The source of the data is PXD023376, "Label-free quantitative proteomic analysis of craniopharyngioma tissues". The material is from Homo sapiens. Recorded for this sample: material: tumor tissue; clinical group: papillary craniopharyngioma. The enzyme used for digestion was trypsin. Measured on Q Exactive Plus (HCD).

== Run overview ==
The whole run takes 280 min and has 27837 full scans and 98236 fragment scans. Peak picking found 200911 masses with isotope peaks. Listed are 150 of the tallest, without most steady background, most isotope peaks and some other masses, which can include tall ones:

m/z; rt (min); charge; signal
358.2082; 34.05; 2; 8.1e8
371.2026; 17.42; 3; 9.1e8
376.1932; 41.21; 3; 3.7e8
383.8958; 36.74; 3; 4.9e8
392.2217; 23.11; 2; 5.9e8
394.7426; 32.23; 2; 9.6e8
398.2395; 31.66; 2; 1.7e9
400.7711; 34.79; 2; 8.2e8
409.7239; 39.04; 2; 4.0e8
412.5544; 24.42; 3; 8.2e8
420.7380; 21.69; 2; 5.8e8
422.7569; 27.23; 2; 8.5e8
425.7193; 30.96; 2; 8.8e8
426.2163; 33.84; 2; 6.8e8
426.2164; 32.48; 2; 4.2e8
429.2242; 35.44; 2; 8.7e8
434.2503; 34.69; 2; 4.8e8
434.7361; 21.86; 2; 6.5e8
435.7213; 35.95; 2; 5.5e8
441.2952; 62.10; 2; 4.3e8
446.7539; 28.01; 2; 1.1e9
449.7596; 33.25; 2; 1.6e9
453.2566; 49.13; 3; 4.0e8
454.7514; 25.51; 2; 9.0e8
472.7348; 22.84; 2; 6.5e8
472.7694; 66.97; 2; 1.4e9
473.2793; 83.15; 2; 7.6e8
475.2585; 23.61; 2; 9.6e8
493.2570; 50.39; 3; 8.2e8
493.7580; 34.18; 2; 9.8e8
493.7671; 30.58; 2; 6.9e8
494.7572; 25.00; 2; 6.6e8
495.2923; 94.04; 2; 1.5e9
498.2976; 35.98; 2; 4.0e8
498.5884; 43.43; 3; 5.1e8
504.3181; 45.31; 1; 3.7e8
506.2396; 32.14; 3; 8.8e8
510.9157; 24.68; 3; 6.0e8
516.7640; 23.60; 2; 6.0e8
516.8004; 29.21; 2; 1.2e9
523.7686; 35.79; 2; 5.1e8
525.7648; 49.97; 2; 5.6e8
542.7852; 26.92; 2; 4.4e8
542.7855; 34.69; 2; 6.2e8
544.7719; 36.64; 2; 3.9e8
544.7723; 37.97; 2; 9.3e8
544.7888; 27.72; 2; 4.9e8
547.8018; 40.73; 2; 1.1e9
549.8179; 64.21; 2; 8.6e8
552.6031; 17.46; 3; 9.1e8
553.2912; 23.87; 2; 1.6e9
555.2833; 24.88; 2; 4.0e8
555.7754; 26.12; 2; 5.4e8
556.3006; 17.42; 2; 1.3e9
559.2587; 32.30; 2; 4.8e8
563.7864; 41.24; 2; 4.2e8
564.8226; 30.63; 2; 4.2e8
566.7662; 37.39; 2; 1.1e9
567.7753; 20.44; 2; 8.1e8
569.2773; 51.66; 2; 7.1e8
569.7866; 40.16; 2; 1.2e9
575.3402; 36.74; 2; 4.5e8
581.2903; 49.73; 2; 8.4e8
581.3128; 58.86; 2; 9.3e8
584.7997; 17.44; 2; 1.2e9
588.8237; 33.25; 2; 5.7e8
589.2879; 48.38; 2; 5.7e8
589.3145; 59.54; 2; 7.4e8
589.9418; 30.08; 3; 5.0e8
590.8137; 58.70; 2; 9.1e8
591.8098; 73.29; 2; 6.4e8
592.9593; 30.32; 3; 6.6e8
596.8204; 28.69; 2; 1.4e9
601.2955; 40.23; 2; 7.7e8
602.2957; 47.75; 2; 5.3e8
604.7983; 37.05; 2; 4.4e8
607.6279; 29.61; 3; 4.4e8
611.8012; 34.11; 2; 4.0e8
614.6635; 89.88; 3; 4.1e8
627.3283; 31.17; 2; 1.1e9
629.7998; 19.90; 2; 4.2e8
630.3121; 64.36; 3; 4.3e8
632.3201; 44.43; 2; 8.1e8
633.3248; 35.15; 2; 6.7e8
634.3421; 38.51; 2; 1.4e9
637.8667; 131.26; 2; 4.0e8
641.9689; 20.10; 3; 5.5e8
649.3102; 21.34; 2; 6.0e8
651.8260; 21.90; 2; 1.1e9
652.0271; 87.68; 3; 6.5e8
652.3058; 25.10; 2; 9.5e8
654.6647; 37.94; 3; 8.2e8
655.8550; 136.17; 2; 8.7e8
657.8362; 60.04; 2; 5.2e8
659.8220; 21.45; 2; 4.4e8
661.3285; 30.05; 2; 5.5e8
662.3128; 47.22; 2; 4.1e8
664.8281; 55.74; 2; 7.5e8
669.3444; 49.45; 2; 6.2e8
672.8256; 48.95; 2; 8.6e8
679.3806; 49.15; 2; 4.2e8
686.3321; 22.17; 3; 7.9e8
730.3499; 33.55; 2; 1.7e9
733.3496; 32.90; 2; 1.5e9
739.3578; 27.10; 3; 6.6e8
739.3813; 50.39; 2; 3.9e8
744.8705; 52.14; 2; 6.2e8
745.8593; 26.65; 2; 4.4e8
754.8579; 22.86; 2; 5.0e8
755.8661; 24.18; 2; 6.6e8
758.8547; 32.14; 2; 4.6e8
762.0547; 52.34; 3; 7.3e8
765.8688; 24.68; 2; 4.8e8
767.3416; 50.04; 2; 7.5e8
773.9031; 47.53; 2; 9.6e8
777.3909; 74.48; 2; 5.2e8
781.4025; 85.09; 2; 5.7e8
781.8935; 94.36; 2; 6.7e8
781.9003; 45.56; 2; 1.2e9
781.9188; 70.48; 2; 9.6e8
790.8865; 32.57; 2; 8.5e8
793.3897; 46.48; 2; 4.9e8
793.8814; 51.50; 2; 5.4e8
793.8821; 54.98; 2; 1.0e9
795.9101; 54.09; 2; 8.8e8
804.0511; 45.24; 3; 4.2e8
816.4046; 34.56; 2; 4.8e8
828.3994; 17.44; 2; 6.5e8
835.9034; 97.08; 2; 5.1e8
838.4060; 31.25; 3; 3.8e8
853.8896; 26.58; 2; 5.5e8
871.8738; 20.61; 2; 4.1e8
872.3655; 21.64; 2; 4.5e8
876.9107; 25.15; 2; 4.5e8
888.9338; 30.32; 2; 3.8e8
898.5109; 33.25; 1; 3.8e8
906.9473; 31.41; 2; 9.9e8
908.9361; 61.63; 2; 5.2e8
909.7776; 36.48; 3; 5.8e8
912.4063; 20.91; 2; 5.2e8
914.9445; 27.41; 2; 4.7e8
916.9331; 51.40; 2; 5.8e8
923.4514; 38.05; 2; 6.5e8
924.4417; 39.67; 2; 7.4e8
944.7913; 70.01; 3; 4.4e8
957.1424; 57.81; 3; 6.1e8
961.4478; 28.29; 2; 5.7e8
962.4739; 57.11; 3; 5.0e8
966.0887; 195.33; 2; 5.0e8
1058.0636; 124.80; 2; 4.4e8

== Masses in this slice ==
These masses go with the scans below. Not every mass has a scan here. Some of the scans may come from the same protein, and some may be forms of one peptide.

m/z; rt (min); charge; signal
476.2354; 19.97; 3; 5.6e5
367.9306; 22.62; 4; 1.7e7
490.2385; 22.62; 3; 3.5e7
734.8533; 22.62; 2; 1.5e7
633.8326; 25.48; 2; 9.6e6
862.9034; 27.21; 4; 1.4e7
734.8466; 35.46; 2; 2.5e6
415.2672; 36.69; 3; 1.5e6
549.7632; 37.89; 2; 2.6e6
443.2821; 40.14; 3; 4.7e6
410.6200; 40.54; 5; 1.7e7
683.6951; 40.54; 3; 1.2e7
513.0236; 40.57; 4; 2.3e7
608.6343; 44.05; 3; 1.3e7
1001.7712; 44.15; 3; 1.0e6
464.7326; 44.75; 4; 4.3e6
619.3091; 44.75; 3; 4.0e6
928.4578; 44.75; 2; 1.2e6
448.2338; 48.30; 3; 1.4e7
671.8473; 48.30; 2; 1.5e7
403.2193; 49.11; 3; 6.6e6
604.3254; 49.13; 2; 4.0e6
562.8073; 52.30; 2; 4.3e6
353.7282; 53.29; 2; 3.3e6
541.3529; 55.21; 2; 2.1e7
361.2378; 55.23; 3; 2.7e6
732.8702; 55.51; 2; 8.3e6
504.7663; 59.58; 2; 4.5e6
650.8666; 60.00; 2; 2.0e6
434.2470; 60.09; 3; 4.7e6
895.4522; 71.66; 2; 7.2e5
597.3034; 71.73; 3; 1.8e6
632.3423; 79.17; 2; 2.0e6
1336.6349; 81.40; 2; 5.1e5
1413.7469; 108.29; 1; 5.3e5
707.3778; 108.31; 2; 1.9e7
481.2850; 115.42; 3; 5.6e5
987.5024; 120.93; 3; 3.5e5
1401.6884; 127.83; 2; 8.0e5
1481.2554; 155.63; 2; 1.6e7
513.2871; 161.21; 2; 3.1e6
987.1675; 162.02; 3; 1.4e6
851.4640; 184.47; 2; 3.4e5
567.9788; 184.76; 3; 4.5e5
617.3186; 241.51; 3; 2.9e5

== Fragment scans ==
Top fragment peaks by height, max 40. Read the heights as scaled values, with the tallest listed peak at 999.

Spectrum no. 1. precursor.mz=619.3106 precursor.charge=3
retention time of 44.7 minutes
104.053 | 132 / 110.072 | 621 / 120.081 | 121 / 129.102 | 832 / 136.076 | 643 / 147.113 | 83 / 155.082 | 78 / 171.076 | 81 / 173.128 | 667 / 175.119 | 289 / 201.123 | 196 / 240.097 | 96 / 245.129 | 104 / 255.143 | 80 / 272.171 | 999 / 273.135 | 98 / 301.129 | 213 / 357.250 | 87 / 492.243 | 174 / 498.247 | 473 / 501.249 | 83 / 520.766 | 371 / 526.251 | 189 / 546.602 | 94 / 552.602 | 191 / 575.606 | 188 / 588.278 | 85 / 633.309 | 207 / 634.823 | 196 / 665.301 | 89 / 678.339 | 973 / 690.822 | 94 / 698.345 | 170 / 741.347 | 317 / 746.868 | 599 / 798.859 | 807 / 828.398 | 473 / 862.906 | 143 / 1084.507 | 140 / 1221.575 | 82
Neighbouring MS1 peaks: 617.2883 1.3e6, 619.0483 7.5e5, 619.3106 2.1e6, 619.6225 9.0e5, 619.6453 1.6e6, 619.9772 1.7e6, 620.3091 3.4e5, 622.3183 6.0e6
Annotation: 175.119 (y1+ +R), 272.171 (y2+ +P), 698.345 (y6+), 520.766 (y8++ +WR), 634.823 (y10++ +VE), 678.339 (y11++ +S), 746.868 (y12++ +H), 498.247 (y12+++), 828.398 (y13++ +Y), 552.602 (y13+++), 201.123 (b2+ +SL), 501.249 (b4+ +YH), 588.278 (b5+ +S), 255.143 (y2-NH3+), 173.128 (a2+), 273.135 (internal YH-CO), 301.129 (internal YH), 110.072 (immonium H), 136.076 (immonium Y)
Top hit: SLYHSVEWRPAEEPR (confidence 99%)

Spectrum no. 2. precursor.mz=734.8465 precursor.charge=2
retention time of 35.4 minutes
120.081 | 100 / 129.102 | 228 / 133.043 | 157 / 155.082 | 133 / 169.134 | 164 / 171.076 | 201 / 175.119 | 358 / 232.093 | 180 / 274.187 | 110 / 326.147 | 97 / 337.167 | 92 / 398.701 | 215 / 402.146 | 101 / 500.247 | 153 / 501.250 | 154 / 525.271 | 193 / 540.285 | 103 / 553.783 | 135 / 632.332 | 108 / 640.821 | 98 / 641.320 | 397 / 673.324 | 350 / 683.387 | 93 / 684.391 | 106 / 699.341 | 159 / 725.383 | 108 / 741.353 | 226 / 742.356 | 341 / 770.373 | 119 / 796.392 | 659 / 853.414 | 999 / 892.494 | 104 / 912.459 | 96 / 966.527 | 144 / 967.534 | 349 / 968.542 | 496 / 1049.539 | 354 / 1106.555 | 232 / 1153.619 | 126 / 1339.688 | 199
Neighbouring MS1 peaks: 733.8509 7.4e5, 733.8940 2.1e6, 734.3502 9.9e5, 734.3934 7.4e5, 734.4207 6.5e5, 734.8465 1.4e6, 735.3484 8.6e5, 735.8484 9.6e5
Annotation: 175.119 (y1+ +R), 699.341 (y7+), 796.392 (y8+ +P), 398.701 (y8++), 853.414 (y9+ +G), 1049.539 (y11+ +PV), 525.271 (y11++), 1106.555 (y12+ +G), 553.783 (y12++), 232.093 (b3+ +SGS), 402.146 (b5-H2O+), 155.082 (internal GP), 171.076 (internal P[Oxidation]G)
Top hit: SGSMGPVGPP[Oxidation]GPAGER (confidence 35%)

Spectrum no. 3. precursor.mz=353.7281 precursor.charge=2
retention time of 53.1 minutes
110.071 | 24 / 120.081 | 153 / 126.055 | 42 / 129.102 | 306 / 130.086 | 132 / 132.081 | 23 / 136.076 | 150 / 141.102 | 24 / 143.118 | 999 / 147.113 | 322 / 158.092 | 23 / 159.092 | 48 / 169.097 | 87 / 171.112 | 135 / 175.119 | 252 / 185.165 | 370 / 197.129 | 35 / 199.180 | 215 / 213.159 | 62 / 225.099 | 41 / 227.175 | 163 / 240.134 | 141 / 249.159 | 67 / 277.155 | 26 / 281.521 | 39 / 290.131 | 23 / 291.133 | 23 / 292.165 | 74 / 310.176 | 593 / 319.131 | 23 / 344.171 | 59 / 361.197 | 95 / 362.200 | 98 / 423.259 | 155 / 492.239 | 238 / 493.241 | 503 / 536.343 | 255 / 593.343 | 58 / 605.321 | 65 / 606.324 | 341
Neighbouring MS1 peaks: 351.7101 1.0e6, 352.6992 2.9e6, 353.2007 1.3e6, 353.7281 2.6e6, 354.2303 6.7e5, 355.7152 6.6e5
Annotation: 310.176 (y3+ +PPP), 423.259 (y4+ +I), 536.343 (y5+ +I), 171.112 (b2+ +GL), 292.165 (y3-H2O+), 143.118 (a2+)
Top hit: GLIIPPP (confidence 75%) or GLLLPPP (confidence 10%)
Mass alone cannot separate the I and L versions.

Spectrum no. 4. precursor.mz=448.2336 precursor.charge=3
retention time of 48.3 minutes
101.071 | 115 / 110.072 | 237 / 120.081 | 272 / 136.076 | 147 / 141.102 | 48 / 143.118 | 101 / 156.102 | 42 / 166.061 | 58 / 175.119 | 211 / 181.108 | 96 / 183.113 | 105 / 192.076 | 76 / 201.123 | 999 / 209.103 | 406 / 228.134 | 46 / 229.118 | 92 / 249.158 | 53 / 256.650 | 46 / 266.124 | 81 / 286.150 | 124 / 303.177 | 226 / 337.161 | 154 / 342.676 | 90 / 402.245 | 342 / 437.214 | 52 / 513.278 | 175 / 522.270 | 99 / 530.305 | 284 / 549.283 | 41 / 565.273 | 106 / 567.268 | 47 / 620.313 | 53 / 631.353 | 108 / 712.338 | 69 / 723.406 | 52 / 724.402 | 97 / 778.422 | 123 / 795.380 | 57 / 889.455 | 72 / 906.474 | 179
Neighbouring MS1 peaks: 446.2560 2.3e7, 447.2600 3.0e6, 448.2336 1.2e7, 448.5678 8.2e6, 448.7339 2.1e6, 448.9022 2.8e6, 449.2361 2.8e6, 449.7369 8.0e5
Annotation: 175.119 (y1+ +R), 303.177 (y2+ +Q), 402.245 (y3+ +V), 530.305 (y4+ +Q), 631.353 (y5+ +T), 778.422 (y6+ +F), 906.474 (y7+ +Q), 522.270 (y8++ +H), 229.118 (b2+ +DL), 437.214 (b4+ +AH), 565.273 (b5+ +Q), 712.338 (b6+ +F), 286.150 (y2-NH3+), 513.278 (y4-NH3+), 889.455 (y7-NH3+), 549.283 (y9-NH3++), 795.380 (b7-H2O+), 201.123 (a2+), 181.108 (internal AH-CO), 209.103 (internal AH), 228.134 (internal QV), 266.124 (internal HQ), 337.161 (internal AHQ), 101.071 (immonium Q), 110.072 (immonium H), 120.081 (immonium F)
Top hit: DLAHQFTQVQR (confidence 99%)

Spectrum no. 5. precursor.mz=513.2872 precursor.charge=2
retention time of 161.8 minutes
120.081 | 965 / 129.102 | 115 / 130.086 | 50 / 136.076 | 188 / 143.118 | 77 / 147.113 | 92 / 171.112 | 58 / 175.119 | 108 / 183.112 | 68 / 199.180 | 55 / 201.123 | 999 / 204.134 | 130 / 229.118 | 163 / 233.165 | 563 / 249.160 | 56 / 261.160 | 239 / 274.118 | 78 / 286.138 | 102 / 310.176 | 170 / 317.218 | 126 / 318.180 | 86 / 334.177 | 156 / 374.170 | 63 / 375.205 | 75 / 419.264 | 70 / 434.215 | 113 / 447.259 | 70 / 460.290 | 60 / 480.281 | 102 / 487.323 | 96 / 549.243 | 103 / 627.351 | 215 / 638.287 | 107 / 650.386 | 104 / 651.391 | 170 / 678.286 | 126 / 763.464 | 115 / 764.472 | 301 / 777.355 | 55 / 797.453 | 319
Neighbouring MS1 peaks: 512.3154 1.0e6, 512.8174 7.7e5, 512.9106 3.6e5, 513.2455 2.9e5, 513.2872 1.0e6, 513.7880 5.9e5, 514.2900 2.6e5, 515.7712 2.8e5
Annotation: 147.113 (y1+ +K), 310.176 (y2+ +Y), 480.281 (y4+ +GL), 627.351 (y5+ +F), 797.453 (y7+ +GI), 229.118 (b2+ +DL), 286.138 (b3+ +G), 129.102 (y1-H2O+), 130.086 (y1-NH3+), 447.259 (y8-NH3++), 201.123 (a2+), 143.118 (internal LG-CO), 171.112 (internal LG), 233.165 (internal IF-CO), 261.160 (internal IF), 318.180 (internal GIF), 334.177 (internal GLY), 375.205 (internal GIFG), 120.081 (immonium F), 136.076 (immonium Y)
Top hit: DLGIFGLYK (confidence 99%)

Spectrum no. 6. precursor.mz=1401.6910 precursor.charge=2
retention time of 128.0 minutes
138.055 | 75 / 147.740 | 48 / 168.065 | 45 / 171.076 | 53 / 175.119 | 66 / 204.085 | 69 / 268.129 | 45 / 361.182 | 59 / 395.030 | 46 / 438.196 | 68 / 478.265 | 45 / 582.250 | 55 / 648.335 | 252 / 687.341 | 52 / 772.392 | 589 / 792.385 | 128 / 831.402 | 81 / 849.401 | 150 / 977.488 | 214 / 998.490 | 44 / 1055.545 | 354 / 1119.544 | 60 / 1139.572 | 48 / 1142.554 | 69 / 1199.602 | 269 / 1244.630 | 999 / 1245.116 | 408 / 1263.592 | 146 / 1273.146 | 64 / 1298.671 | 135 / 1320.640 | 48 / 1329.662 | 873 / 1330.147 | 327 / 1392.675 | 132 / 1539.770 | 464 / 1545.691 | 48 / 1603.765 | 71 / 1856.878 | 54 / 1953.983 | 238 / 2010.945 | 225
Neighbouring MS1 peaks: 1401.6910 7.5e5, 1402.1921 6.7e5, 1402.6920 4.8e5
Annotation: 175.119 (y1+ +R), 361.182 (y3+ +GE), 772.392 (y7+), 1055.545 (y10+ +P[Oxidation]GL), 1199.602 (y12+ +GS), 1298.671 (y13+ +V), 1539.770 (y16+ +P[Oxidation]GA), 1856.878 (y19+ +P[Oxidation]GF), 1953.983 (y20+ +P), 977.488 (y20++), 1139.572 (y24++), 1244.630 (y26++ +PP[Oxidation]), 1273.146 (y27++ +G), 1329.662 (y28++ +P[Oxidation]), 582.250 (b7+), 792.385 (b9+ +PI), 849.401 (b10+ +G), 1263.592 (b14+), 1603.765 (b18+), 1320.640 (y28-H2O++), 831.402 (b10-H2O+), 1392.675 (parent-H2O++), 171.076 (internal P[Oxidation]G), 268.129 (internal P[Oxidation]GP), 438.196 (internal P[Oxidation]GPP[Oxidation]G), 478.265 (internal PP[Oxidation]GPI)
Top hit: GSP[Oxidation]GPP[Oxidation]GPIGPP[Oxidation]GFP[Oxidation]GAVGSP[Oxidation]GLP[Oxidation]GLQGER (confidence 65%)

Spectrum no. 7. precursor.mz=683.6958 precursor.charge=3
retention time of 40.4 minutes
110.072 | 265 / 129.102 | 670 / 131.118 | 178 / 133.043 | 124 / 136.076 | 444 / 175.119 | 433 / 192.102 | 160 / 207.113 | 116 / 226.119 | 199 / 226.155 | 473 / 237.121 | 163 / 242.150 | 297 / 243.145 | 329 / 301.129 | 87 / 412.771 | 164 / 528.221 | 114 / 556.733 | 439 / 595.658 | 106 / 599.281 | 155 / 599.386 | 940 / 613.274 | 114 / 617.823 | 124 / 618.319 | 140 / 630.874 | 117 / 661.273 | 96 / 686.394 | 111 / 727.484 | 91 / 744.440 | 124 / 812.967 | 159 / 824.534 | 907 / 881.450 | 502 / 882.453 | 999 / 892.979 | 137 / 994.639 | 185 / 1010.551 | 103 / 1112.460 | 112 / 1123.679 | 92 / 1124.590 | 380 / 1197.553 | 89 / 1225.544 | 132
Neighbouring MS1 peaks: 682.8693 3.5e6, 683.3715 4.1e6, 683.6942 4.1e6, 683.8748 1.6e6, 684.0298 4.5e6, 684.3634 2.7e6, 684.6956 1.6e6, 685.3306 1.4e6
Annotation: 175.119 (y1+ +R), 599.386 (y5+), 727.484 (y6+ +K), 824.534 (y7+ +P), 412.771 (y7++), 994.639 (y9+ +GL), 1123.679 (y10+ +E), 630.874 (y11++ +H), 744.440 (y13++ +VQ), 812.967 (y14++ +H), 892.979 (y15++ +C[Carbamidomethyl]), 595.658 (y15+++), 661.273 (b5+), 528.221 (b8++ +QHE), 1112.460 (b9+ +G), 556.733 (b9++), 1225.544 (b10+ +L), 613.274 (b10++), 881.450 (b15++), 686.394 (y12-NH3++), 237.121 (a2+), 1197.553 (a10+), 226.155 (internal PK), 110.072 (immonium H), 133.043 (immonium C(cam)), 136.076 (immonium Y)
Top hit: YTC[Carbamidomethyl]HVQHEGLPKPLTLR (confidence 99%)

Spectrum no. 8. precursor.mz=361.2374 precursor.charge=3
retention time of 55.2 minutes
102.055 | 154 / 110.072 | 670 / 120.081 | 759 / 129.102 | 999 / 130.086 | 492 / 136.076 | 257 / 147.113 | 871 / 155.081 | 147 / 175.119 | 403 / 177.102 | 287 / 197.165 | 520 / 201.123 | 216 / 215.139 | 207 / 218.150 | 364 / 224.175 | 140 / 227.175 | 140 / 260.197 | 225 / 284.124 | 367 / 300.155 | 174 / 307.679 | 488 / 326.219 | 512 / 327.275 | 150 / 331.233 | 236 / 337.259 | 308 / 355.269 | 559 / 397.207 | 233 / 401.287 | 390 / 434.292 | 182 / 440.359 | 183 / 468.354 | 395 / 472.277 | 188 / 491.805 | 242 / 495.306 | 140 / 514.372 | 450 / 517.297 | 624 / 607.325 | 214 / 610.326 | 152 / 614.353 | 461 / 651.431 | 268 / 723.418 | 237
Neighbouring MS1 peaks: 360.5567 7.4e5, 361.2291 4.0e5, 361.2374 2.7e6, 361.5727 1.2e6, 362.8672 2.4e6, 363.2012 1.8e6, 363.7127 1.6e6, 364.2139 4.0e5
Annotation: 147.113 (y1+ +K), 614.353 (y6+), 307.679 (y6++), 355.269 (b3+ +KIL), 468.354 (b4+ +L), 129.102 (y1-H2O+), 130.086 (y1-NH3+), 224.175 (b2-H2O+), 337.259 (b3-H2O+), 327.275 (a3+), 440.359 (a4+), 102.055 (immonium E)
Top hit: KILLLEAGPK (confidence 90%)

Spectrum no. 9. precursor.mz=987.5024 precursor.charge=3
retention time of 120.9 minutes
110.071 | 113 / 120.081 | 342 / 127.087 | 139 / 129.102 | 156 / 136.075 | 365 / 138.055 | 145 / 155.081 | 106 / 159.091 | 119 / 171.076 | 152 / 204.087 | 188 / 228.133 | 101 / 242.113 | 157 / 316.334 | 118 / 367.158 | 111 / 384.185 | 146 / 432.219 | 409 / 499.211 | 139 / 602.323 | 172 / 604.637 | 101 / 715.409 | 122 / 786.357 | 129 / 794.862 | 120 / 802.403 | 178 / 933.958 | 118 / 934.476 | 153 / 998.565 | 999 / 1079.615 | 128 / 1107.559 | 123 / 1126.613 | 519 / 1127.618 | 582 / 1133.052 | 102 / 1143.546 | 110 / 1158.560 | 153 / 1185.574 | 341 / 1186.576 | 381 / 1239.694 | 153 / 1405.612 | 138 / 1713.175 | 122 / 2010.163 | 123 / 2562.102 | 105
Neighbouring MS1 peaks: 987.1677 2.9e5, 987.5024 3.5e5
Annotation: 998.565 (y8+), 1126.613 (y9+ +Q), 1239.694 (y10+ +L), 228.133 (b2+ +QV), 110.071 (immonium H), 136.075 (immonium Y), 1127.618 (y9+ iso1)
Top hit: QVC[Carbamidomethyl]HSVETVYKDLC[Carbamidomethyl]LQPEQSLRLR at M+2 (confidence 55%)

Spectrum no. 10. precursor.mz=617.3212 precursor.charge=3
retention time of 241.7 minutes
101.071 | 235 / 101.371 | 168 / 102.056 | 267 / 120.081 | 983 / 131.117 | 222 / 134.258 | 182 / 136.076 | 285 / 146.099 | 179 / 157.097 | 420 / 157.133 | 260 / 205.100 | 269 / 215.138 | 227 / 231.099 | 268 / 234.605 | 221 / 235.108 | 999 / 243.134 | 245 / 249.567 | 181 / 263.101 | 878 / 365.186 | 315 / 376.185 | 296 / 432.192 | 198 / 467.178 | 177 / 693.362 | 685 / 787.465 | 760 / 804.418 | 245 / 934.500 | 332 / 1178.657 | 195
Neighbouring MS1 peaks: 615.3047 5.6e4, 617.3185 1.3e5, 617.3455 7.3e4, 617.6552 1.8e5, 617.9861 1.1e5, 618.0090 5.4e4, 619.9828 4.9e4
Annotation: 804.418 (y7+), 157.097 (b2+ +VG), 693.362 (b7+), 102.056 (immonium E), 136.076 (immonium Y)
Top hit: VGNLTAHTSYEISAWAK at M+2 (confidence 45%)

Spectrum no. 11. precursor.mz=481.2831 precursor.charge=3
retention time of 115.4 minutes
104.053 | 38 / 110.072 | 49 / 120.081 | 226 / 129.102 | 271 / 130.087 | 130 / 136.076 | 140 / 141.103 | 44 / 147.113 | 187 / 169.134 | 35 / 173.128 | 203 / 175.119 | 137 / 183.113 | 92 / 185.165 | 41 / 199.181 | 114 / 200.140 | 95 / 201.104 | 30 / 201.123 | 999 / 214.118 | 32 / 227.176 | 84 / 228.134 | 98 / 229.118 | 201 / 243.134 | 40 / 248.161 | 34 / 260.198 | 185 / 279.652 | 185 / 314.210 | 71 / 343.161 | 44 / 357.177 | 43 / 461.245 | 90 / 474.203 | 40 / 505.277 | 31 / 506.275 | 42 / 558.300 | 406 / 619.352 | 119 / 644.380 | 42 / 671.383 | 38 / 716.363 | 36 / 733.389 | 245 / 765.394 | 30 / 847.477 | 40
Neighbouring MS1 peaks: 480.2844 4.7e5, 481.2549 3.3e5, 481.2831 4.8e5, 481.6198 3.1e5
Annotation: 175.119 (y1+ +R), 461.245 (y4+ +SAQ), 558.300 (y5+ +P), 279.652 (y5++), 671.383 (y6+ +L), 201.123 (b2+ +SI), 314.210 (b3+ +L), 183.113 (b2-H2O+), 173.128 (a2+), 199.181 (internal IL-CO), 227.176 (internal IL)
Top hit: SILLSGTVLPSAQR (confidence 70%) or SIILSGTVLPSAQR (confidence 20%)
Mass alone cannot separate the I and L versions.

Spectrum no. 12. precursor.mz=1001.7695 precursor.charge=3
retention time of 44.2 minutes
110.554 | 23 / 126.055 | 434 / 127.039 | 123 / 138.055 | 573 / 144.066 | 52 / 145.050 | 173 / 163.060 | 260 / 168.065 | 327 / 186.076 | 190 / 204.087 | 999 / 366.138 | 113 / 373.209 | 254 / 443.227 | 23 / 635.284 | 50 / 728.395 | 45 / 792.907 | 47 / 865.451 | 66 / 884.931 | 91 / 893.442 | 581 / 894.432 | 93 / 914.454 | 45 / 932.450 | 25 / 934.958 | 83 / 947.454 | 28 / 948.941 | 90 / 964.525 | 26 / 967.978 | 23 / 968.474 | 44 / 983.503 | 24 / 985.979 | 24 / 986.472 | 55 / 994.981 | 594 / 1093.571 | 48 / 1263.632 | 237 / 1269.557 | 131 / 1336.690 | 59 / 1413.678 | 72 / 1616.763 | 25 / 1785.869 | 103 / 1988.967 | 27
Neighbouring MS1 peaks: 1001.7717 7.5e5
Annotation: 373.209 (y3+ +PEK), 728.395 (y6+ +NLQ), 865.451 (y7+ +H), 964.525 (y8+ +V), 1093.571 (y9+ +E), 1336.690 (y12+ +GSV), 792.907 (y14++ +TF), 1413.678 (b13+), 138.055 (oxonium HexNAc fragment), 144.066 (oxonium HexNAc fragment), 168.065 (oxonium HexNAc-2H2O), 186.076 (oxonium HexNAc-H2O), 204.087 (oxonium HexNAc), 366.138 (oxonium HexHexNAc), 893.442 (Y0++), 994.981 (Y1++), 1785.869 (Y0+), 1988.967 (Y1+)
Top hit: N[Glycan:HexNAc2Hex5]STFGSVEVHNLQPEK at M+1 (confidence 90%)

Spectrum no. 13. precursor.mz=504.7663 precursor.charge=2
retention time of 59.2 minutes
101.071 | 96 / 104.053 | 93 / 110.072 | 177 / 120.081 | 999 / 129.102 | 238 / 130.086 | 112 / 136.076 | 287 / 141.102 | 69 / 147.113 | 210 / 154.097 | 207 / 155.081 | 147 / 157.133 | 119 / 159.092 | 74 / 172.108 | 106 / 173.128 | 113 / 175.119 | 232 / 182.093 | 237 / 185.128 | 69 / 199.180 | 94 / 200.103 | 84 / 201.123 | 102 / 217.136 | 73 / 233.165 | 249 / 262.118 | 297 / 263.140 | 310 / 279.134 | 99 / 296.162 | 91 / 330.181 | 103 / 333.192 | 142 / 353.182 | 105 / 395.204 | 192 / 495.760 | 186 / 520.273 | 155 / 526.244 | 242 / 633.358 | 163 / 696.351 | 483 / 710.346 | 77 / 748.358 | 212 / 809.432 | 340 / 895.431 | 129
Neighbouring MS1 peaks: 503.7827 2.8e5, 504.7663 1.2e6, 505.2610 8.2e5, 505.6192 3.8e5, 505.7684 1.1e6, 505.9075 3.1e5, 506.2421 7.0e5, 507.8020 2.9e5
Annotation: 175.119 (y1+ +R), 395.204 (y3+ +GY), 526.244 (y4+ +M), 696.351 (y6+ +GL), 809.432 (y7+ +I), 200.103 (b2+ +QA), 182.093 (b2-H2O+), 296.162 (b3-NH3+), 353.182 (b4-NH3+), 101.071 (a1+), 172.108 (a2+), 495.760 (parent-H2O++), 104.053 (immonium M), 136.076 (immonium Y)
Top hit: QAIGLMGYR (confidence 99%)

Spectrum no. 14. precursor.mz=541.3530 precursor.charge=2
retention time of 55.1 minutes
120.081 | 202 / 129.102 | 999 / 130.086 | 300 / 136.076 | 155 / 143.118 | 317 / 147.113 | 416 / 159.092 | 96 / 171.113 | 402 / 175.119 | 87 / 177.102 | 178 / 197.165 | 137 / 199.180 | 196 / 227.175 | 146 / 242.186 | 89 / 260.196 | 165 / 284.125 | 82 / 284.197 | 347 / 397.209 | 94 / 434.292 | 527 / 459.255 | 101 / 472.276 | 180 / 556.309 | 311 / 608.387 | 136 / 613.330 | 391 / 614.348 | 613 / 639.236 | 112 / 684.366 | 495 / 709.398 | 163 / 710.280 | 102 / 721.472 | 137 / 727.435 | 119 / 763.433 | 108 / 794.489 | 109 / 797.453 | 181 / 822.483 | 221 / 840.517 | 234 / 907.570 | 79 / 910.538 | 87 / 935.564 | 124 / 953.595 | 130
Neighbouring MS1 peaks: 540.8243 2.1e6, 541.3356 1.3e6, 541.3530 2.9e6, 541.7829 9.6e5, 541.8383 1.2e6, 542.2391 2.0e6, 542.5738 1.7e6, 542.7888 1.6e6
Annotation: 147.113 (y1+ +K), 614.348 (y6+), 727.435 (y7+ +L), 840.517 (y8+ +L), 953.595 (y9+ +I), 242.186 (b2+ +KI), 129.102 (y1-H2O+), 130.086 (y1-NH3+)
Top hit: KILLLEAGPK (confidence 99%)

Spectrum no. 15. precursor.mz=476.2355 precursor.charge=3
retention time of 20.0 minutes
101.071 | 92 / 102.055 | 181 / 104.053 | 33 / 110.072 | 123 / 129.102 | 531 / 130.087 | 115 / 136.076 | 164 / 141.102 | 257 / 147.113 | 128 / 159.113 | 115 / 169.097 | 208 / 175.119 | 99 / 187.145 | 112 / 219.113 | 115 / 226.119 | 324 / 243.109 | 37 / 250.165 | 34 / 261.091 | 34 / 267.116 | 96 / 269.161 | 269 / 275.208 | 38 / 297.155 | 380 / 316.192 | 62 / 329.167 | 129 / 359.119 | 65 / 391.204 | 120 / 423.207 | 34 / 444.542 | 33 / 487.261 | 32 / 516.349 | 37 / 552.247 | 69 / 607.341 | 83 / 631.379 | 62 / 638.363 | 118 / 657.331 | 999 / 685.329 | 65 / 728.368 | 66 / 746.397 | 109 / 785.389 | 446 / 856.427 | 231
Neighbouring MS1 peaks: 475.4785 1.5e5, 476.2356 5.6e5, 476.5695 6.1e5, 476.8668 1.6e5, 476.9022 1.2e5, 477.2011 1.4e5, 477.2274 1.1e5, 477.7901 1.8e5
Annotation: 147.113 (y1+ +K), 275.208 (y2+ +K), 516.349 (y4+ +QL), 631.379 (y5+ +D), 316.192 (y5++), 746.397 (y6+ +N[Deamidated]), 423.207 (b3+ +KYM), 552.247 (b4+ +E), 129.102 (y1-H2O+), 130.087 (y1-NH3+), 250.165 (y4-NH3++), 101.071 (immonium Q), 102.055 (immonium E), 104.053 (immonium M), 136.076 (immonium Y)
Top hit: KYMEEN[Deamidated]DQLKK (confidence 90%)

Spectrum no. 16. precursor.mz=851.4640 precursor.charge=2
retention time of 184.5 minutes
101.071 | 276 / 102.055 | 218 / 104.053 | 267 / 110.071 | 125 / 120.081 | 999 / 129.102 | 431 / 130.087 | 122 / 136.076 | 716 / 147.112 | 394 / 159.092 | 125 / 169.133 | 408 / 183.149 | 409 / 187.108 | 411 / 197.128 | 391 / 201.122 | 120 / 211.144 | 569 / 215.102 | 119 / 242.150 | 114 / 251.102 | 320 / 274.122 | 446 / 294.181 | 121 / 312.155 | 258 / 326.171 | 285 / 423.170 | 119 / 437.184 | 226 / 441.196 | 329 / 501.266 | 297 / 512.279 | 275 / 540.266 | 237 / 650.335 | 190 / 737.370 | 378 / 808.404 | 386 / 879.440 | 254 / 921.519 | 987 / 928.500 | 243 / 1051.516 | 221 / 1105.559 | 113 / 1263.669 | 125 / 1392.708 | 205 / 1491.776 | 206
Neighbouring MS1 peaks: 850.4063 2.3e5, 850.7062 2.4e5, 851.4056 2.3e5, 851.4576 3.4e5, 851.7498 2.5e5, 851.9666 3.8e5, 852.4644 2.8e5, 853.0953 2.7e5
Annotation: 147.112 (y1+ +K), 294.181 (y2+ +F), 512.279 (y4+ +AF), 921.519 (y8+), 1263.669 (y11+ +DVQ), 1392.708 (y12+ +E), 1491.776 (y13+ +V), 211.144 (b2+ +LP), 129.102 (y1-H2O+), 130.087 (y1-NH3+), 183.149 (a2+), 326.171 (internal PVE), 441.196 (internal PVED), 540.266 (internal PVEDV), 101.071 (immonium Q), 102.055 (immonium E), 120.081 (immonium F)
Top hit: LPVEDVQPLAQAFFK (confidence 99%)

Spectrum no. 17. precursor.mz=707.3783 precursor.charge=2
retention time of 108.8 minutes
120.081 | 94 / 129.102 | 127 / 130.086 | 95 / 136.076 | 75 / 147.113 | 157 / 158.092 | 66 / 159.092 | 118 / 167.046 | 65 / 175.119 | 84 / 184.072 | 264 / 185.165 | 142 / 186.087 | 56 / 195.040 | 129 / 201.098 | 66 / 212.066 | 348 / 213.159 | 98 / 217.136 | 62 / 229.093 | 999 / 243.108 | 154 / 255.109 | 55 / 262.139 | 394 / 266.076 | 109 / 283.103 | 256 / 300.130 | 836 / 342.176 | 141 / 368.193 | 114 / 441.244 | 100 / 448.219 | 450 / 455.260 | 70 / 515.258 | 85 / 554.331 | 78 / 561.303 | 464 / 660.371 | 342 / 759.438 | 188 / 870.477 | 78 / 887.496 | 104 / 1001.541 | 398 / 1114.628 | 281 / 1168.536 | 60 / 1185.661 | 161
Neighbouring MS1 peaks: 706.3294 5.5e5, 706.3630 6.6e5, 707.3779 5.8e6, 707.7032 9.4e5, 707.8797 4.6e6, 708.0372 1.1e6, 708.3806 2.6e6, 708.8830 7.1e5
Annotation: 147.113 (y1+ +K), 262.139 (y2+ +D), 448.219 (y3+ +W), 561.303 (y4+ +L), 660.371 (y5+ +V), 759.438 (y6+ +V), 887.496 (y7+ +Q), 1001.541 (y8+ +N), 1114.628 (y9+ +L), 1185.661 (y10+ +A), 229.093 (b2+ +NN), 300.130 (b3+ +A), 129.102 (y1-H2O+), 130.086 (y1-NH3+), 870.477 (y7-NH3+), 212.066 (b2-NH3+), 283.103 (b3-NH3+), 201.098 (a2+), 158.092 (internal NA-CO), 185.165 (internal VL-CO), 186.087 (internal NA), 213.159 (internal VL), 243.108 (internal NQ), 342.176 (internal NQV), 441.244 (internal NQVV), 455.260 (internal LNQV), 159.092 (immonium W)
Top hit: NNALNQVVLWDK (confidence 99%)

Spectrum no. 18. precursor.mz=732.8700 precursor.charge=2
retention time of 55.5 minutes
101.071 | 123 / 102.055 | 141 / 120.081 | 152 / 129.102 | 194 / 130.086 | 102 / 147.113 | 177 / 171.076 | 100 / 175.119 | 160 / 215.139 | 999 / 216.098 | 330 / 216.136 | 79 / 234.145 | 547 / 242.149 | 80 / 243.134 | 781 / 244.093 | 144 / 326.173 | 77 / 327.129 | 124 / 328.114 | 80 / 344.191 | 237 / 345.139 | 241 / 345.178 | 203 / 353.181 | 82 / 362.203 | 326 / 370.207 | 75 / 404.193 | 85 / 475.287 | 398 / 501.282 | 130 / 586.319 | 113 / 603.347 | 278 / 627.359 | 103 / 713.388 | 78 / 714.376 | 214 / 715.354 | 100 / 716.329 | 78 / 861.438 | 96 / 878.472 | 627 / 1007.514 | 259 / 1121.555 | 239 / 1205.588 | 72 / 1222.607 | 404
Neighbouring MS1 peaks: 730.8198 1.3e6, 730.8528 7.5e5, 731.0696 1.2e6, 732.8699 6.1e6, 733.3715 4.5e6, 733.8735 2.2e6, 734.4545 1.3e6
Annotation: 147.113 (y1+ +K), 234.145 (y2+ +S), 362.203 (y3+ +Q), 475.287 (y4+ +L), 603.347 (y5+ +Q), 878.472 (y7+ +FQ), 1007.514 (y8+ +E), 1121.555 (y9+ +N), 1222.607 (y10+ +T), 243.134 (b2+ +LE), 129.102 (y1-H2O+), 130.086 (y1-NH3+), 216.136 (y2-H2O+), 344.191 (y3-H2O+), 345.178 (y3-NH3+), 586.319 (y5-NH3+), 713.388 (y6-H2O+), 714.376 (y6-NH3+), 861.438 (y7-NH3+), 1205.588 (y10-NH3+), 326.173 (b3-H2O+), 716.329 (b6-H2O+), 215.139 (a2+), 216.098 (internal TN), 242.149 (internal QL), 244.093 (internal NE), 327.129 (internal ETN-H2O), 345.139 (internal ETN), 370.207 (internal QQL), 404.193 (internal FQQ), 101.071 (immonium Q), 102.055 (immonium E), 120.081 (immonium F)
Top hit: LETNEFQQLQSK (confidence 99%)

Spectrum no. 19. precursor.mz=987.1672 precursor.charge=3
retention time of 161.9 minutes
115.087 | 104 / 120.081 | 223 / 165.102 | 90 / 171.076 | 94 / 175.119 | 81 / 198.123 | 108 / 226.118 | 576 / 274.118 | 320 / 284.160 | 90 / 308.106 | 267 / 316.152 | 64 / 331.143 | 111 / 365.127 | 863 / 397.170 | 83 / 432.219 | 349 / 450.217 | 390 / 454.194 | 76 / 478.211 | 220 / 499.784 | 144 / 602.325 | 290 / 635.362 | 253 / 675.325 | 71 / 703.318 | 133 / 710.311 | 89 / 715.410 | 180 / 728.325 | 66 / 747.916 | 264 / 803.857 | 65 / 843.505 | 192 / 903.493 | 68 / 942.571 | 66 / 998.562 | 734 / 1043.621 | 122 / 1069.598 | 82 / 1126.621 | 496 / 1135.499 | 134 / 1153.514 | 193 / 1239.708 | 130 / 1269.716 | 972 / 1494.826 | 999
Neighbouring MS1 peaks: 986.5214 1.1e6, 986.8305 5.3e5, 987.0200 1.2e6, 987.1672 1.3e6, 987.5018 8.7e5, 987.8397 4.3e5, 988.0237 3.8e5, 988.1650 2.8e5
Annotation: 175.119 (y1+ +R), 998.562 (y8+), 499.784 (y8++), 1126.621 (y9+ +Q), 1239.708 (y10+ +L), 1494.826 (y12-H2O+), 747.916 (y12-H2O++)
Top hit: QVC[Carbamidomethyl]HSVETVYKDLC[Carbamidomethyl]LQPEQSLRLR at M+1 (confidence 55%)

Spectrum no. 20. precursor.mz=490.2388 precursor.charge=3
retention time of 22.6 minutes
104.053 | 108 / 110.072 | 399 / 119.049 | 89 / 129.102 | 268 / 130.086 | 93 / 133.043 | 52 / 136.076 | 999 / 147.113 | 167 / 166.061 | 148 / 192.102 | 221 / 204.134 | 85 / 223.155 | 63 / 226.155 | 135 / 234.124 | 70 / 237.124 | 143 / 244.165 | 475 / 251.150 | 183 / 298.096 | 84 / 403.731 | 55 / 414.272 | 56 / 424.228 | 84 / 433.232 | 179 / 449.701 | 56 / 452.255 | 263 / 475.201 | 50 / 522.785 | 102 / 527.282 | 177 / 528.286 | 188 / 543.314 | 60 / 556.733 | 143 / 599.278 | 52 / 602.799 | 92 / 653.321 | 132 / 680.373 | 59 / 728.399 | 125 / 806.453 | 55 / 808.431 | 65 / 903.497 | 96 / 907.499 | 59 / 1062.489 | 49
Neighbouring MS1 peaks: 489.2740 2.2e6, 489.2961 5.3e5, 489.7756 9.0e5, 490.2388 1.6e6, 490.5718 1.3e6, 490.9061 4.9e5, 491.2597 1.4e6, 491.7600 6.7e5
Relative to scan 7, this peptide measures about 580.37 Da lighter. Recurring here: that scan's b9++. Shifted by that mass, divided by the ion's charge: scan 7's y6+ to 147.113 (y1+ here), y7+ to 244.165 (y2+ here), y9+ to 414.272 (y4+ here), y10+ to 543.314 (y5+ here), y14++ to 522.785 (y9++ here).
Annotation: 147.113 (y1+ +K), 244.165 (y2+ +P), 414.272 (y4+ +GL), 543.314 (y5+ +E), 680.373 (y6+ +H), 808.431 (y7+ +Q), 907.499 (y8+ +V), 522.785 (y9++ +H), 602.799 (y10++ +C[Carbamidomethyl]), 653.321 (y11++ +T), 556.733 (b9++), 129.102 (y1-H2O+), 130.086 (y1-NH3+), 226.155 (y2-H2O+), 237.124 (a2+), 298.096 (internal C[Carbamidomethyl]H), 110.072 (immonium H), 133.043 (immonium C(cam)), 136.076 (immonium Y)
Top hit: YTC[Carbamidomethyl]HVQHEGLPK (confidence 99%)

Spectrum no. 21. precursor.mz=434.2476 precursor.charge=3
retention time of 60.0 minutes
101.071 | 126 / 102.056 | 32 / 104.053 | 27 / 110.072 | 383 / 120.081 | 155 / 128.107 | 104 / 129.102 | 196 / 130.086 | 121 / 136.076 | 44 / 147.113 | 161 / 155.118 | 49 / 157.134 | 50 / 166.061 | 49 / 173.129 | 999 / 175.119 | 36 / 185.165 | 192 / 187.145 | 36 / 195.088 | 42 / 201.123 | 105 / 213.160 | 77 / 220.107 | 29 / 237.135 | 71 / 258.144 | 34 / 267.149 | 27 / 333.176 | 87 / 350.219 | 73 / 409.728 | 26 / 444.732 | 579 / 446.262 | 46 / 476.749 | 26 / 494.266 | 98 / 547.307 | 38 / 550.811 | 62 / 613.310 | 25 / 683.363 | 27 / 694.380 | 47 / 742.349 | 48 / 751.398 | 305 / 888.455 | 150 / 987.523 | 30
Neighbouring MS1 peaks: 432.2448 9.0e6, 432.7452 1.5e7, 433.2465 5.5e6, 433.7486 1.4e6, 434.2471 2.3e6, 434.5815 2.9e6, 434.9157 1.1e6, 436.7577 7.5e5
Annotation: 147.113 (y1+ +K), 333.176 (y3+ +GE), 446.262 (y4+ +L), 547.307 (y5+ +T), 694.380 (y6+ +F), 751.398 (y7+ +G), 888.455 (y8+ +H), 444.732 (y8++), 987.523 (y9+ +V), 494.266 (y9++), 550.811 (y10++ +I), 201.123 (b2+ +TV), 129.102 (y1-H2O+), 130.086 (y1-NH3+), 258.144 (y2-H2O+), 173.129 (a2+), 185.165 (internal VI-CO), 195.088 (internal HG), 213.160 (internal VI), 237.135 (internal VH), 350.219 (internal IVH), 102.056 (immonium E), 110.072 (immonium H), 120.081 (immonium F)
Top hit: TVIVHGFTLGEK (confidence 99%)

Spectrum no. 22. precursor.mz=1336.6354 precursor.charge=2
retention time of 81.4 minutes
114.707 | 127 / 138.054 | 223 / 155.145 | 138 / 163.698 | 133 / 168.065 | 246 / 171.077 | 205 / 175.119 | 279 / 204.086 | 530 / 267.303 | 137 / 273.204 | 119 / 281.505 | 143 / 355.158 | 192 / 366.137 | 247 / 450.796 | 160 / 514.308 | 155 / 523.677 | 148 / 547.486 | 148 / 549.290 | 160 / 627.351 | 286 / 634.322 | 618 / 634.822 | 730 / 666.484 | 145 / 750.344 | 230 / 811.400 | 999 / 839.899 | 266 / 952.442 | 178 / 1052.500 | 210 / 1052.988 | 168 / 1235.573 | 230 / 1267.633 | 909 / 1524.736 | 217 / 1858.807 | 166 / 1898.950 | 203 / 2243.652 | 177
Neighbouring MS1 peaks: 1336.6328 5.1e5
Annotation: none
Top hit: none found

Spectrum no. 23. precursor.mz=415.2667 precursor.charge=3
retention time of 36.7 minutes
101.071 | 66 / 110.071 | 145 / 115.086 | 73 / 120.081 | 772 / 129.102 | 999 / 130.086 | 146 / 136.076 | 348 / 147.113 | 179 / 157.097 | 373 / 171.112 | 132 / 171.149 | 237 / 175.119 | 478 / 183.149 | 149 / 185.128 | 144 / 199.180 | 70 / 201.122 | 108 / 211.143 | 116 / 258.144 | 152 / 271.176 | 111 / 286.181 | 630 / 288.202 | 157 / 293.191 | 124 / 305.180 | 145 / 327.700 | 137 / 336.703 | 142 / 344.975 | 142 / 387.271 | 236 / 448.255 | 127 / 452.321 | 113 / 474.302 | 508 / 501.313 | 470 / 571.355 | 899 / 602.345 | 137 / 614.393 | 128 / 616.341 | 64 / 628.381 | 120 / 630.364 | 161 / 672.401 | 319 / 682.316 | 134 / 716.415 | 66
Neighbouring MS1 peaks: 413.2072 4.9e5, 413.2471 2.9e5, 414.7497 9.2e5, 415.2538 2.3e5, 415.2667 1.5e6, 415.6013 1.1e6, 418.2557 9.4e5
Annotation: 175.119 (y1+ +R), 288.202 (y2+ +I), 387.271 (y3+ +V), 501.313 (y4+ +N), 614.393 (y5+ +I), 129.102 (b2++ +KK), 271.176 (y2-NH3+), 136.076 (immonium Y)
Top hit: KKPIYINVIR (confidence 99%)

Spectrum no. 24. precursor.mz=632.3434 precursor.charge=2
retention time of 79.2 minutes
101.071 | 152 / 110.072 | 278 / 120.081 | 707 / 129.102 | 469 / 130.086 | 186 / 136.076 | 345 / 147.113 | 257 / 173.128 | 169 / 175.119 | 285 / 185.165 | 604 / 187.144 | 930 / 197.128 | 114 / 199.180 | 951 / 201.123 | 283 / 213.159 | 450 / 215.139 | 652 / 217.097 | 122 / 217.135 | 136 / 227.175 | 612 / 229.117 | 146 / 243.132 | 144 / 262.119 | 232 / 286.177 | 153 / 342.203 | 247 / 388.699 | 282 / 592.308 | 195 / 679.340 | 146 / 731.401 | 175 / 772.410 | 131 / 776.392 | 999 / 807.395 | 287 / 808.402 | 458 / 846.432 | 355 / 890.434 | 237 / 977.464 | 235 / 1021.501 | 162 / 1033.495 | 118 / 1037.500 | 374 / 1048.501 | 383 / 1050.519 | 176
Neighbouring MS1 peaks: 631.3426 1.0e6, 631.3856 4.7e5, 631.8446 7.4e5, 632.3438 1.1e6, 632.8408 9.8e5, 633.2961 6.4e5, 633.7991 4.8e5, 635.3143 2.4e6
Annotation: 147.113 (y1+ +K), 592.308 (y5+), 679.340 (y6+ +S), 776.392 (y7+ +P), 388.699 (y7++), 890.434 (y8+ +N), 1037.500 (y9+ +F), 227.175 (b2+ +LL), 129.102 (y1-H2O+), 130.086 (y1-NH3+), 199.180 (a2+), 101.071 (immonium Q), 120.081 (immonium F), 136.076 (immonium Y)
Top hit: LLFNPSGPYQK (confidence 99%)

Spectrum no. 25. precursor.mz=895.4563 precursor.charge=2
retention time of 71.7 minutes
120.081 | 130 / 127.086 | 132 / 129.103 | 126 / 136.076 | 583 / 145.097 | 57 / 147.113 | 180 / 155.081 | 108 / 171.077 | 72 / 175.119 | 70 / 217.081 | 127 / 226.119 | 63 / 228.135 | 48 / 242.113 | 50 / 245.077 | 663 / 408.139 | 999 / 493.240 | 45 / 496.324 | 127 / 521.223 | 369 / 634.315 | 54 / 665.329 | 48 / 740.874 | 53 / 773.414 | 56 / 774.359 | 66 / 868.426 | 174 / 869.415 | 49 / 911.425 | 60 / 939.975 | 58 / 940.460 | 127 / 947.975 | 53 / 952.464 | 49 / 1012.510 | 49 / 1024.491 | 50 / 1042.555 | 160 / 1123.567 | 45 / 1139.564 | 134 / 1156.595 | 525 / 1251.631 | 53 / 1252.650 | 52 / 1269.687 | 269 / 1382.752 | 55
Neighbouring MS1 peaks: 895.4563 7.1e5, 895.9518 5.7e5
Annotation: 147.113 (y1+ +K), 496.324 (y4+ +HIV), 1042.555 (y9+), 1156.595 (y10+ +N), 1269.687 (y11+ +I), 1382.752 (y12+ +L), 773.414 (y13++ +Y), 245.077 (b2+ +DE), 408.139 (b3+ +Y), 521.223 (b4+ +L), 634.315 (b5+ +I), 129.103 (y1-H2O+), 1139.564 (y10-NH3+), 1252.650 (y11-NH3+), 217.081 (a2+), 228.135 (internal IN), 136.076 (immonium Y)
Top hit: DEYLINSQTTEHIVK (confidence 99%)

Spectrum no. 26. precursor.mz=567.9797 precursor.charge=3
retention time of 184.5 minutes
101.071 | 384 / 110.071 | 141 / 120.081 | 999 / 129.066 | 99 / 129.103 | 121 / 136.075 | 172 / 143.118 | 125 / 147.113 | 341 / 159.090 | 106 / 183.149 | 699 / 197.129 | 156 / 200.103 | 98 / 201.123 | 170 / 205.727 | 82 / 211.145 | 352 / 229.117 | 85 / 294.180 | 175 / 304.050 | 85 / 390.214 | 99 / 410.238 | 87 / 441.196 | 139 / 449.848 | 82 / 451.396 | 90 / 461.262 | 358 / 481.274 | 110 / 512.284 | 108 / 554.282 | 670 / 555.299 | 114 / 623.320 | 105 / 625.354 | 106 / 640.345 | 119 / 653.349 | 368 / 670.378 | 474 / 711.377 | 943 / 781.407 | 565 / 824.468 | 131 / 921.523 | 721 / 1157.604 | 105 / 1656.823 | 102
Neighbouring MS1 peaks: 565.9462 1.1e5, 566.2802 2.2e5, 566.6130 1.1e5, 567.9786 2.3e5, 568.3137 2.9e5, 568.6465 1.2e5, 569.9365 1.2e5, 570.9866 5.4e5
The same neutral mass as scan 16, at another charge and at about the same time. Shared peaks include that scan's b2+, y1+, y2+, y4+ and y8+.
Annotation: 147.113 (y1+ +K), 294.180 (y2+ +F), 512.284 (y4+ +AF), 640.345 (y5+ +Q), 711.377 (y6+ +A), 824.468 (y7+ +L), 921.523 (y8+ +P), 461.262 (y8++), 211.145 (b2+ +LP), 554.282 (b5+ +VED), 653.349 (b6+ +V), 781.407 (b7+ +Q), 129.103 (y1-H2O+), 623.320 (y5-NH3+), 183.149 (a2+), 625.354 (a6+), 197.129 (internal PV), 200.103 (internal AQ), 201.123 (internal VE-CO), 229.117 (internal VE), 410.238 (internal QPLA), 441.196 (internal PVED), 481.274 (internal PLAQA), 101.071 (immonium Q), 120.081 (immonium F)
Top hit: LPVEDVQPLAQAFFK (confidence 99%)

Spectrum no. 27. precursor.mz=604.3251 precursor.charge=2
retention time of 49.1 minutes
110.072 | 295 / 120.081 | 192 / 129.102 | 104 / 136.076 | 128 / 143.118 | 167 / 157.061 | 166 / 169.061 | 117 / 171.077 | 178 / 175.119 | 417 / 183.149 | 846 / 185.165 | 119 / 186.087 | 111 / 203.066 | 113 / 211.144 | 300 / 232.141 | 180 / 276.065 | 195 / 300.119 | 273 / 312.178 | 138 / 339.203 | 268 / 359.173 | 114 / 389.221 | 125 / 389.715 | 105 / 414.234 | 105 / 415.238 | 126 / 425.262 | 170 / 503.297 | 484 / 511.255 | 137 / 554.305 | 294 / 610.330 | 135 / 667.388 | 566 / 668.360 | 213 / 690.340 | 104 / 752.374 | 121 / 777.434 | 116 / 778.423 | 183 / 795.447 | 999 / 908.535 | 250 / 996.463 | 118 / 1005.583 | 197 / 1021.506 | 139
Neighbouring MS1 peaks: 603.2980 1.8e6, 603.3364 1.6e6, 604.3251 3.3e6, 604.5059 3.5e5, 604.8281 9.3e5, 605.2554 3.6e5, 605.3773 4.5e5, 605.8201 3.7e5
Annotation: 175.119 (y1+ +R), 312.178 (y2+ +H), 425.262 (y3+ +I), 554.305 (y4+ +E), 667.388 (y5+ +L), 795.447 (y6+ +Q), 908.535 (y7+ +I), 1005.583 (y8+ +P), 503.297 (y8++), 203.066 (b2+ +SD), 300.119 (b3+ +P), 777.434 (y6-H2O+), 778.423 (y6-NH3+), 389.221 (y6-H2O++), 389.715 (y6-NH3++), 183.149 (internal PI-CO), 211.144 (internal PI), 339.203 (internal PIQ), 110.072 (immonium H)
Top hit: SDPIQLEIHR (confidence 99%)

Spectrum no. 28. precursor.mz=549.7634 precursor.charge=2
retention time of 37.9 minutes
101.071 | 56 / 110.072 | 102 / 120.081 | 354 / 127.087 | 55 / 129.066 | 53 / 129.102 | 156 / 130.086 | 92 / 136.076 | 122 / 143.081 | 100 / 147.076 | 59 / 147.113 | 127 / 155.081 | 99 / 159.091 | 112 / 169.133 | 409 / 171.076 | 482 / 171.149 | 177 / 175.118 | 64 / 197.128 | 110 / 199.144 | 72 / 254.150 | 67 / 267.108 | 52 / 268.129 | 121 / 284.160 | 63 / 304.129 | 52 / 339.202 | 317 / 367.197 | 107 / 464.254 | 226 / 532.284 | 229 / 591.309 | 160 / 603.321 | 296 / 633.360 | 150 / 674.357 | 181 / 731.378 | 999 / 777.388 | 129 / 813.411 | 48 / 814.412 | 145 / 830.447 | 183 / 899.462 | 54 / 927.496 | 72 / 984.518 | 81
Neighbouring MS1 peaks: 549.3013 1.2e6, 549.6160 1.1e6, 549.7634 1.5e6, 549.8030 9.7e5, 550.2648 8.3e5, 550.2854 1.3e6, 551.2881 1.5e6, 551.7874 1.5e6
Annotation: 147.113 (y1+ +K), 591.309 (y5+), 777.388 (y6+ +W), 129.102 (y1-H2O+), 130.086 (y1-NH3+), 304.129 (b3-H2O+), 147.076 (a2+), 101.071 (immonium Q), 120.081 (immonium F), 159.091 (immonium W)
Top hit: SSFWSQTQK (confidence 90%)

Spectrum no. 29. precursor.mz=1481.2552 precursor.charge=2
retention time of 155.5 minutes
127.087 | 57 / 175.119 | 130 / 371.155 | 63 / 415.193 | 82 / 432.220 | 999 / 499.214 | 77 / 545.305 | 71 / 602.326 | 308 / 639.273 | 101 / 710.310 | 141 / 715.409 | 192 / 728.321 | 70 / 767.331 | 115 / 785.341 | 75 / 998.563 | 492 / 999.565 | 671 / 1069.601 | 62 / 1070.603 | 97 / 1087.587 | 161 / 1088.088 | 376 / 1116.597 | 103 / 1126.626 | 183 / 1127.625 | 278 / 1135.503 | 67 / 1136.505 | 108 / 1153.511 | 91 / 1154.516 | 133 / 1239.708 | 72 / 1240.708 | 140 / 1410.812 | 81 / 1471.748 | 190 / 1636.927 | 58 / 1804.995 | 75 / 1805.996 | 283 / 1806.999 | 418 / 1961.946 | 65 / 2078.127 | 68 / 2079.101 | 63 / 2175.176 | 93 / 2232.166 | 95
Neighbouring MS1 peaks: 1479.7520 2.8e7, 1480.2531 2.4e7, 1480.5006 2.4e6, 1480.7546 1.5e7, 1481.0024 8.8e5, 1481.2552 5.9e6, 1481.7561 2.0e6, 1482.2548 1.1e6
Annotation: 175.119 (y1+ +R), 998.563 (y8+), 1126.626 (y9+ +Q), 1239.708 (y10+ +L), 999.565 (y8+ iso1), 1127.625 (y9+ iso1), 1240.708 (y10+ iso1)
Top hit: QVC[Carbamidomethyl]HSVETVYKDLC[Carbamidomethyl]LQPEQSLRLR at M+3 (confidence 60%)

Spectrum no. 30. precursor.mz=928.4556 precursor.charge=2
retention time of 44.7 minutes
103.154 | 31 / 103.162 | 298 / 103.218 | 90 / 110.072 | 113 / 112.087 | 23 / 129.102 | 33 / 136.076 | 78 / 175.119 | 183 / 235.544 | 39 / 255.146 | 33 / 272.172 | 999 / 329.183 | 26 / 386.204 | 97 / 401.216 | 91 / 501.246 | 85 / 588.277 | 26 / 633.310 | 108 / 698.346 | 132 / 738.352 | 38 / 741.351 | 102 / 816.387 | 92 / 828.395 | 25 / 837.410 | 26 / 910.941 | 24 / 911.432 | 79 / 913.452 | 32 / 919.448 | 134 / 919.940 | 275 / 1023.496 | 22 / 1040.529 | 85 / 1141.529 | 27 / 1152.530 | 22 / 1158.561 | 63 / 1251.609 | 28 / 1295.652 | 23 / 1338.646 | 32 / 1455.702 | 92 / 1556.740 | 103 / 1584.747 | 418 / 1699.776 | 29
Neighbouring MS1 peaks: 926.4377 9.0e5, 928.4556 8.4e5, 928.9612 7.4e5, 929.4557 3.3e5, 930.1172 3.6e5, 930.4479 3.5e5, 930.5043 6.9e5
Same neutral mass as scan 1, in a different charge state and at about the same time. The peaks in common include that scan's b4+, b5+, y1+, y2+, y6+ and y13++.
Annotation: 175.119 (y1+ +R), 272.172 (y2+ +P), 401.216 (y3+ +E), 698.346 (y6+ +PAE), 1040.529 (y8+ +WR), 828.395 (y13++), 501.246 (b4+), 588.277 (b5+ +S), 816.387 (b7+ +VE), 1158.561 (b9+ +WR), 1455.702 (b12+ +PAE), 1584.747 (b13+ +E), 255.146 (y2-NH3+), 1023.496 (y8-NH3+), 1152.530 (y9-NH3+), 1251.609 (y10-NH3+), 1338.646 (y11-NH3+), 738.352 (y12-NH3++), 1141.529 (b9-NH3+), 1556.740 (a13+), 919.448 (parent-H2O++), 919.940 (parent-NH3++), 110.072 (immonium H), 112.087 (immonium R-NH3), 136.076 (immonium Y)
Top hit: SLYHSVEWRPAEEPR (confidence 99%)

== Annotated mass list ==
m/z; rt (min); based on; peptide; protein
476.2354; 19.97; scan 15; KYMEEN[Deamidated]DQLKK; BCAP31
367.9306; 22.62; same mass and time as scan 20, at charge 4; YTC[Carbamidomethyl]HVQHEGLPK; HLA-B (or a close relative)
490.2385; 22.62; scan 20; YTC[Carbamidomethyl]HVQHEGLPK; HLA-B (or a close relative)
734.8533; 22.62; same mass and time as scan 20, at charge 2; YTC[Carbamidomethyl]HVQHEGLPK; HLA-B (or a close relative)
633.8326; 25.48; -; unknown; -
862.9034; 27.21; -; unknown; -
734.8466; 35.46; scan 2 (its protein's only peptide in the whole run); SGSMGPVGPP[Oxidation]GPAGER (only a guess); COL16A1, if the peptide is right (rests on one peptide)
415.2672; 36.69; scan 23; KKPIYINVIR; HS2ST1
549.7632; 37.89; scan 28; SSFWSQTQK; ABCA8
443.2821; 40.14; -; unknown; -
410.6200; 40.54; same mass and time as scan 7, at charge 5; YTC[Carbamidomethyl]HVQHEGLPKPLTLR; HLA-B (or a close relative)
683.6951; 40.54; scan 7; YTC[Carbamidomethyl]HVQHEGLPKPLTLR; HLA-B (or a close relative)
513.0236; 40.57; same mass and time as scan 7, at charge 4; YTC[Carbamidomethyl]HVQHEGLPKPLTLR; HLA-B (or a close relative)
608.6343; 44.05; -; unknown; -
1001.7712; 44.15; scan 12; N[Glycan:HexNAc2Hex5]STFGSVEVHNLQPEK at M+1; CD38
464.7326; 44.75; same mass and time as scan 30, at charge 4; SLYHSVEWRPAEEPR; COLGALT1
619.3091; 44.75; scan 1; SLYHSVEWRPAEEPR; COLGALT1
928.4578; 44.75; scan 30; SLYHSVEWRPAEEPR; COLGALT1
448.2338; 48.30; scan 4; DLAHQFTQVQR; CD38
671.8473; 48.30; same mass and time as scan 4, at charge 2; DLAHQFTQVQR; CD38
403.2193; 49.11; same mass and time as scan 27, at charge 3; SDPIQLEIHR; FCGR1A (or a close relative)
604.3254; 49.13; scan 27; SDPIQLEIHR; FCGR1A (or a close relative)
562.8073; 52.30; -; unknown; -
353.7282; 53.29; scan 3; GLIIPPP (I or L uncertain); DSP (or a close relative)
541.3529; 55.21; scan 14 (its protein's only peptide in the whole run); KILLLEAGPK; COQ6 (rests on one peptide)
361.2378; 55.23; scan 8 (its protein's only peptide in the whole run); KILLLEAGPK; COQ6 (rests on one peptide)
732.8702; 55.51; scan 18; LETNEFQQLQSK; IKBIP (or a close relative)
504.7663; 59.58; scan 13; QAIGLMGYR; GCA
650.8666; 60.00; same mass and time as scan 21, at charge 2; TVIVHGFTLGEK; IARS2
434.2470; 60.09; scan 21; TVIVHGFTLGEK; IARS2
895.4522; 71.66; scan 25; DEYLINSQTTEHIVK; IARS2
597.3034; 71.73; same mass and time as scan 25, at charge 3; DEYLINSQTTEHIVK; IARS2
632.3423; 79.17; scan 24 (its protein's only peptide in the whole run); LLFNPSGPYQK; CKLF (rests on one peptide)
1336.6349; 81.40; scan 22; unknown; -
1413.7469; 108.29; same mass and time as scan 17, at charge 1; NNALNQVVLWDK; SPCS3
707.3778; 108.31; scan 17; NNALNQVVLWDK; SPCS3
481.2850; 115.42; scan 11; SILLSGTVLPSAQR (I or L uncertain); LGALS9 (or a close relative)
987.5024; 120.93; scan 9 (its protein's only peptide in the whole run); QVC[Carbamidomethyl]HSVETVYKDLC[Carbamidomethyl]LQPEQSLRLR at M+2 (uncertain); SYCE2, if the peptide is right (rests on one peptide)
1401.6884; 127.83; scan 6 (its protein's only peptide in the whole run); GSP[Oxidation]GPP[Oxidation]GPIGPP[Oxidation]GFP[Oxidation]GAVGSP[Oxidation]GLP[Oxidation]GLQGER (uncertain); COL16A1, if the peptide is right (rests on one peptide)
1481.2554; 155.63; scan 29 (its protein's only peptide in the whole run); QVC[Carbamidomethyl]HSVETVYKDLC[Carbamidomethyl]LQPEQSLRLR at M+3 (uncertain); SYCE2, if the peptide is right (rests on one peptide)
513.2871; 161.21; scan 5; DLGIFGLYK; SLC25A12
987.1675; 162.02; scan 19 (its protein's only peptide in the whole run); QVC[Carbamidomethyl]HSVETVYKDLC[Carbamidomethyl]LQPEQSLRLR at M+1 (uncertain); SYCE2, if the peptide is right (rests on one peptide)
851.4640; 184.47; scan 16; LPVEDVQPLAQAFFK; ABCA8
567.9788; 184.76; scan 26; LPVEDVQPLAQAFFK; ABCA8
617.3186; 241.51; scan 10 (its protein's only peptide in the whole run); VGNLTAHTSYEISAWAK at M+2 (only a guess); SORL1, if the peptide is right (rests on one peptide)

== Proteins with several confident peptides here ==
- Scans 4 and 12: 2 peptides of ADP-ribosyl cyclase/cyclic ADP-ribose hydrolase 1 (CD38, P28907). These scans cover residues 130-140 and 219-234 of its 300 residues.
- Scans 7 and 20: 2 peptides of HLA class I histocompatibility antigen, B alpha chain (HLA-B, P01889). These scans cover residues 281-297 of its 362 residues. Each could also come from a close relative.
- Scans 16, 26 and 28: 2 peptides of ABC-type organic anion transporter ABCA8 (ABCA8, O94911). These scans cover residues 439-447 and 1553-1567 of its 1621 residues.
- Scans 21 and 25: 2 peptides of Isoleucine--tRNA ligase, mitochondrial (IARS2, Q9NSE4). These scans cover residues 541-555 and 650-661 of its 1012 residues.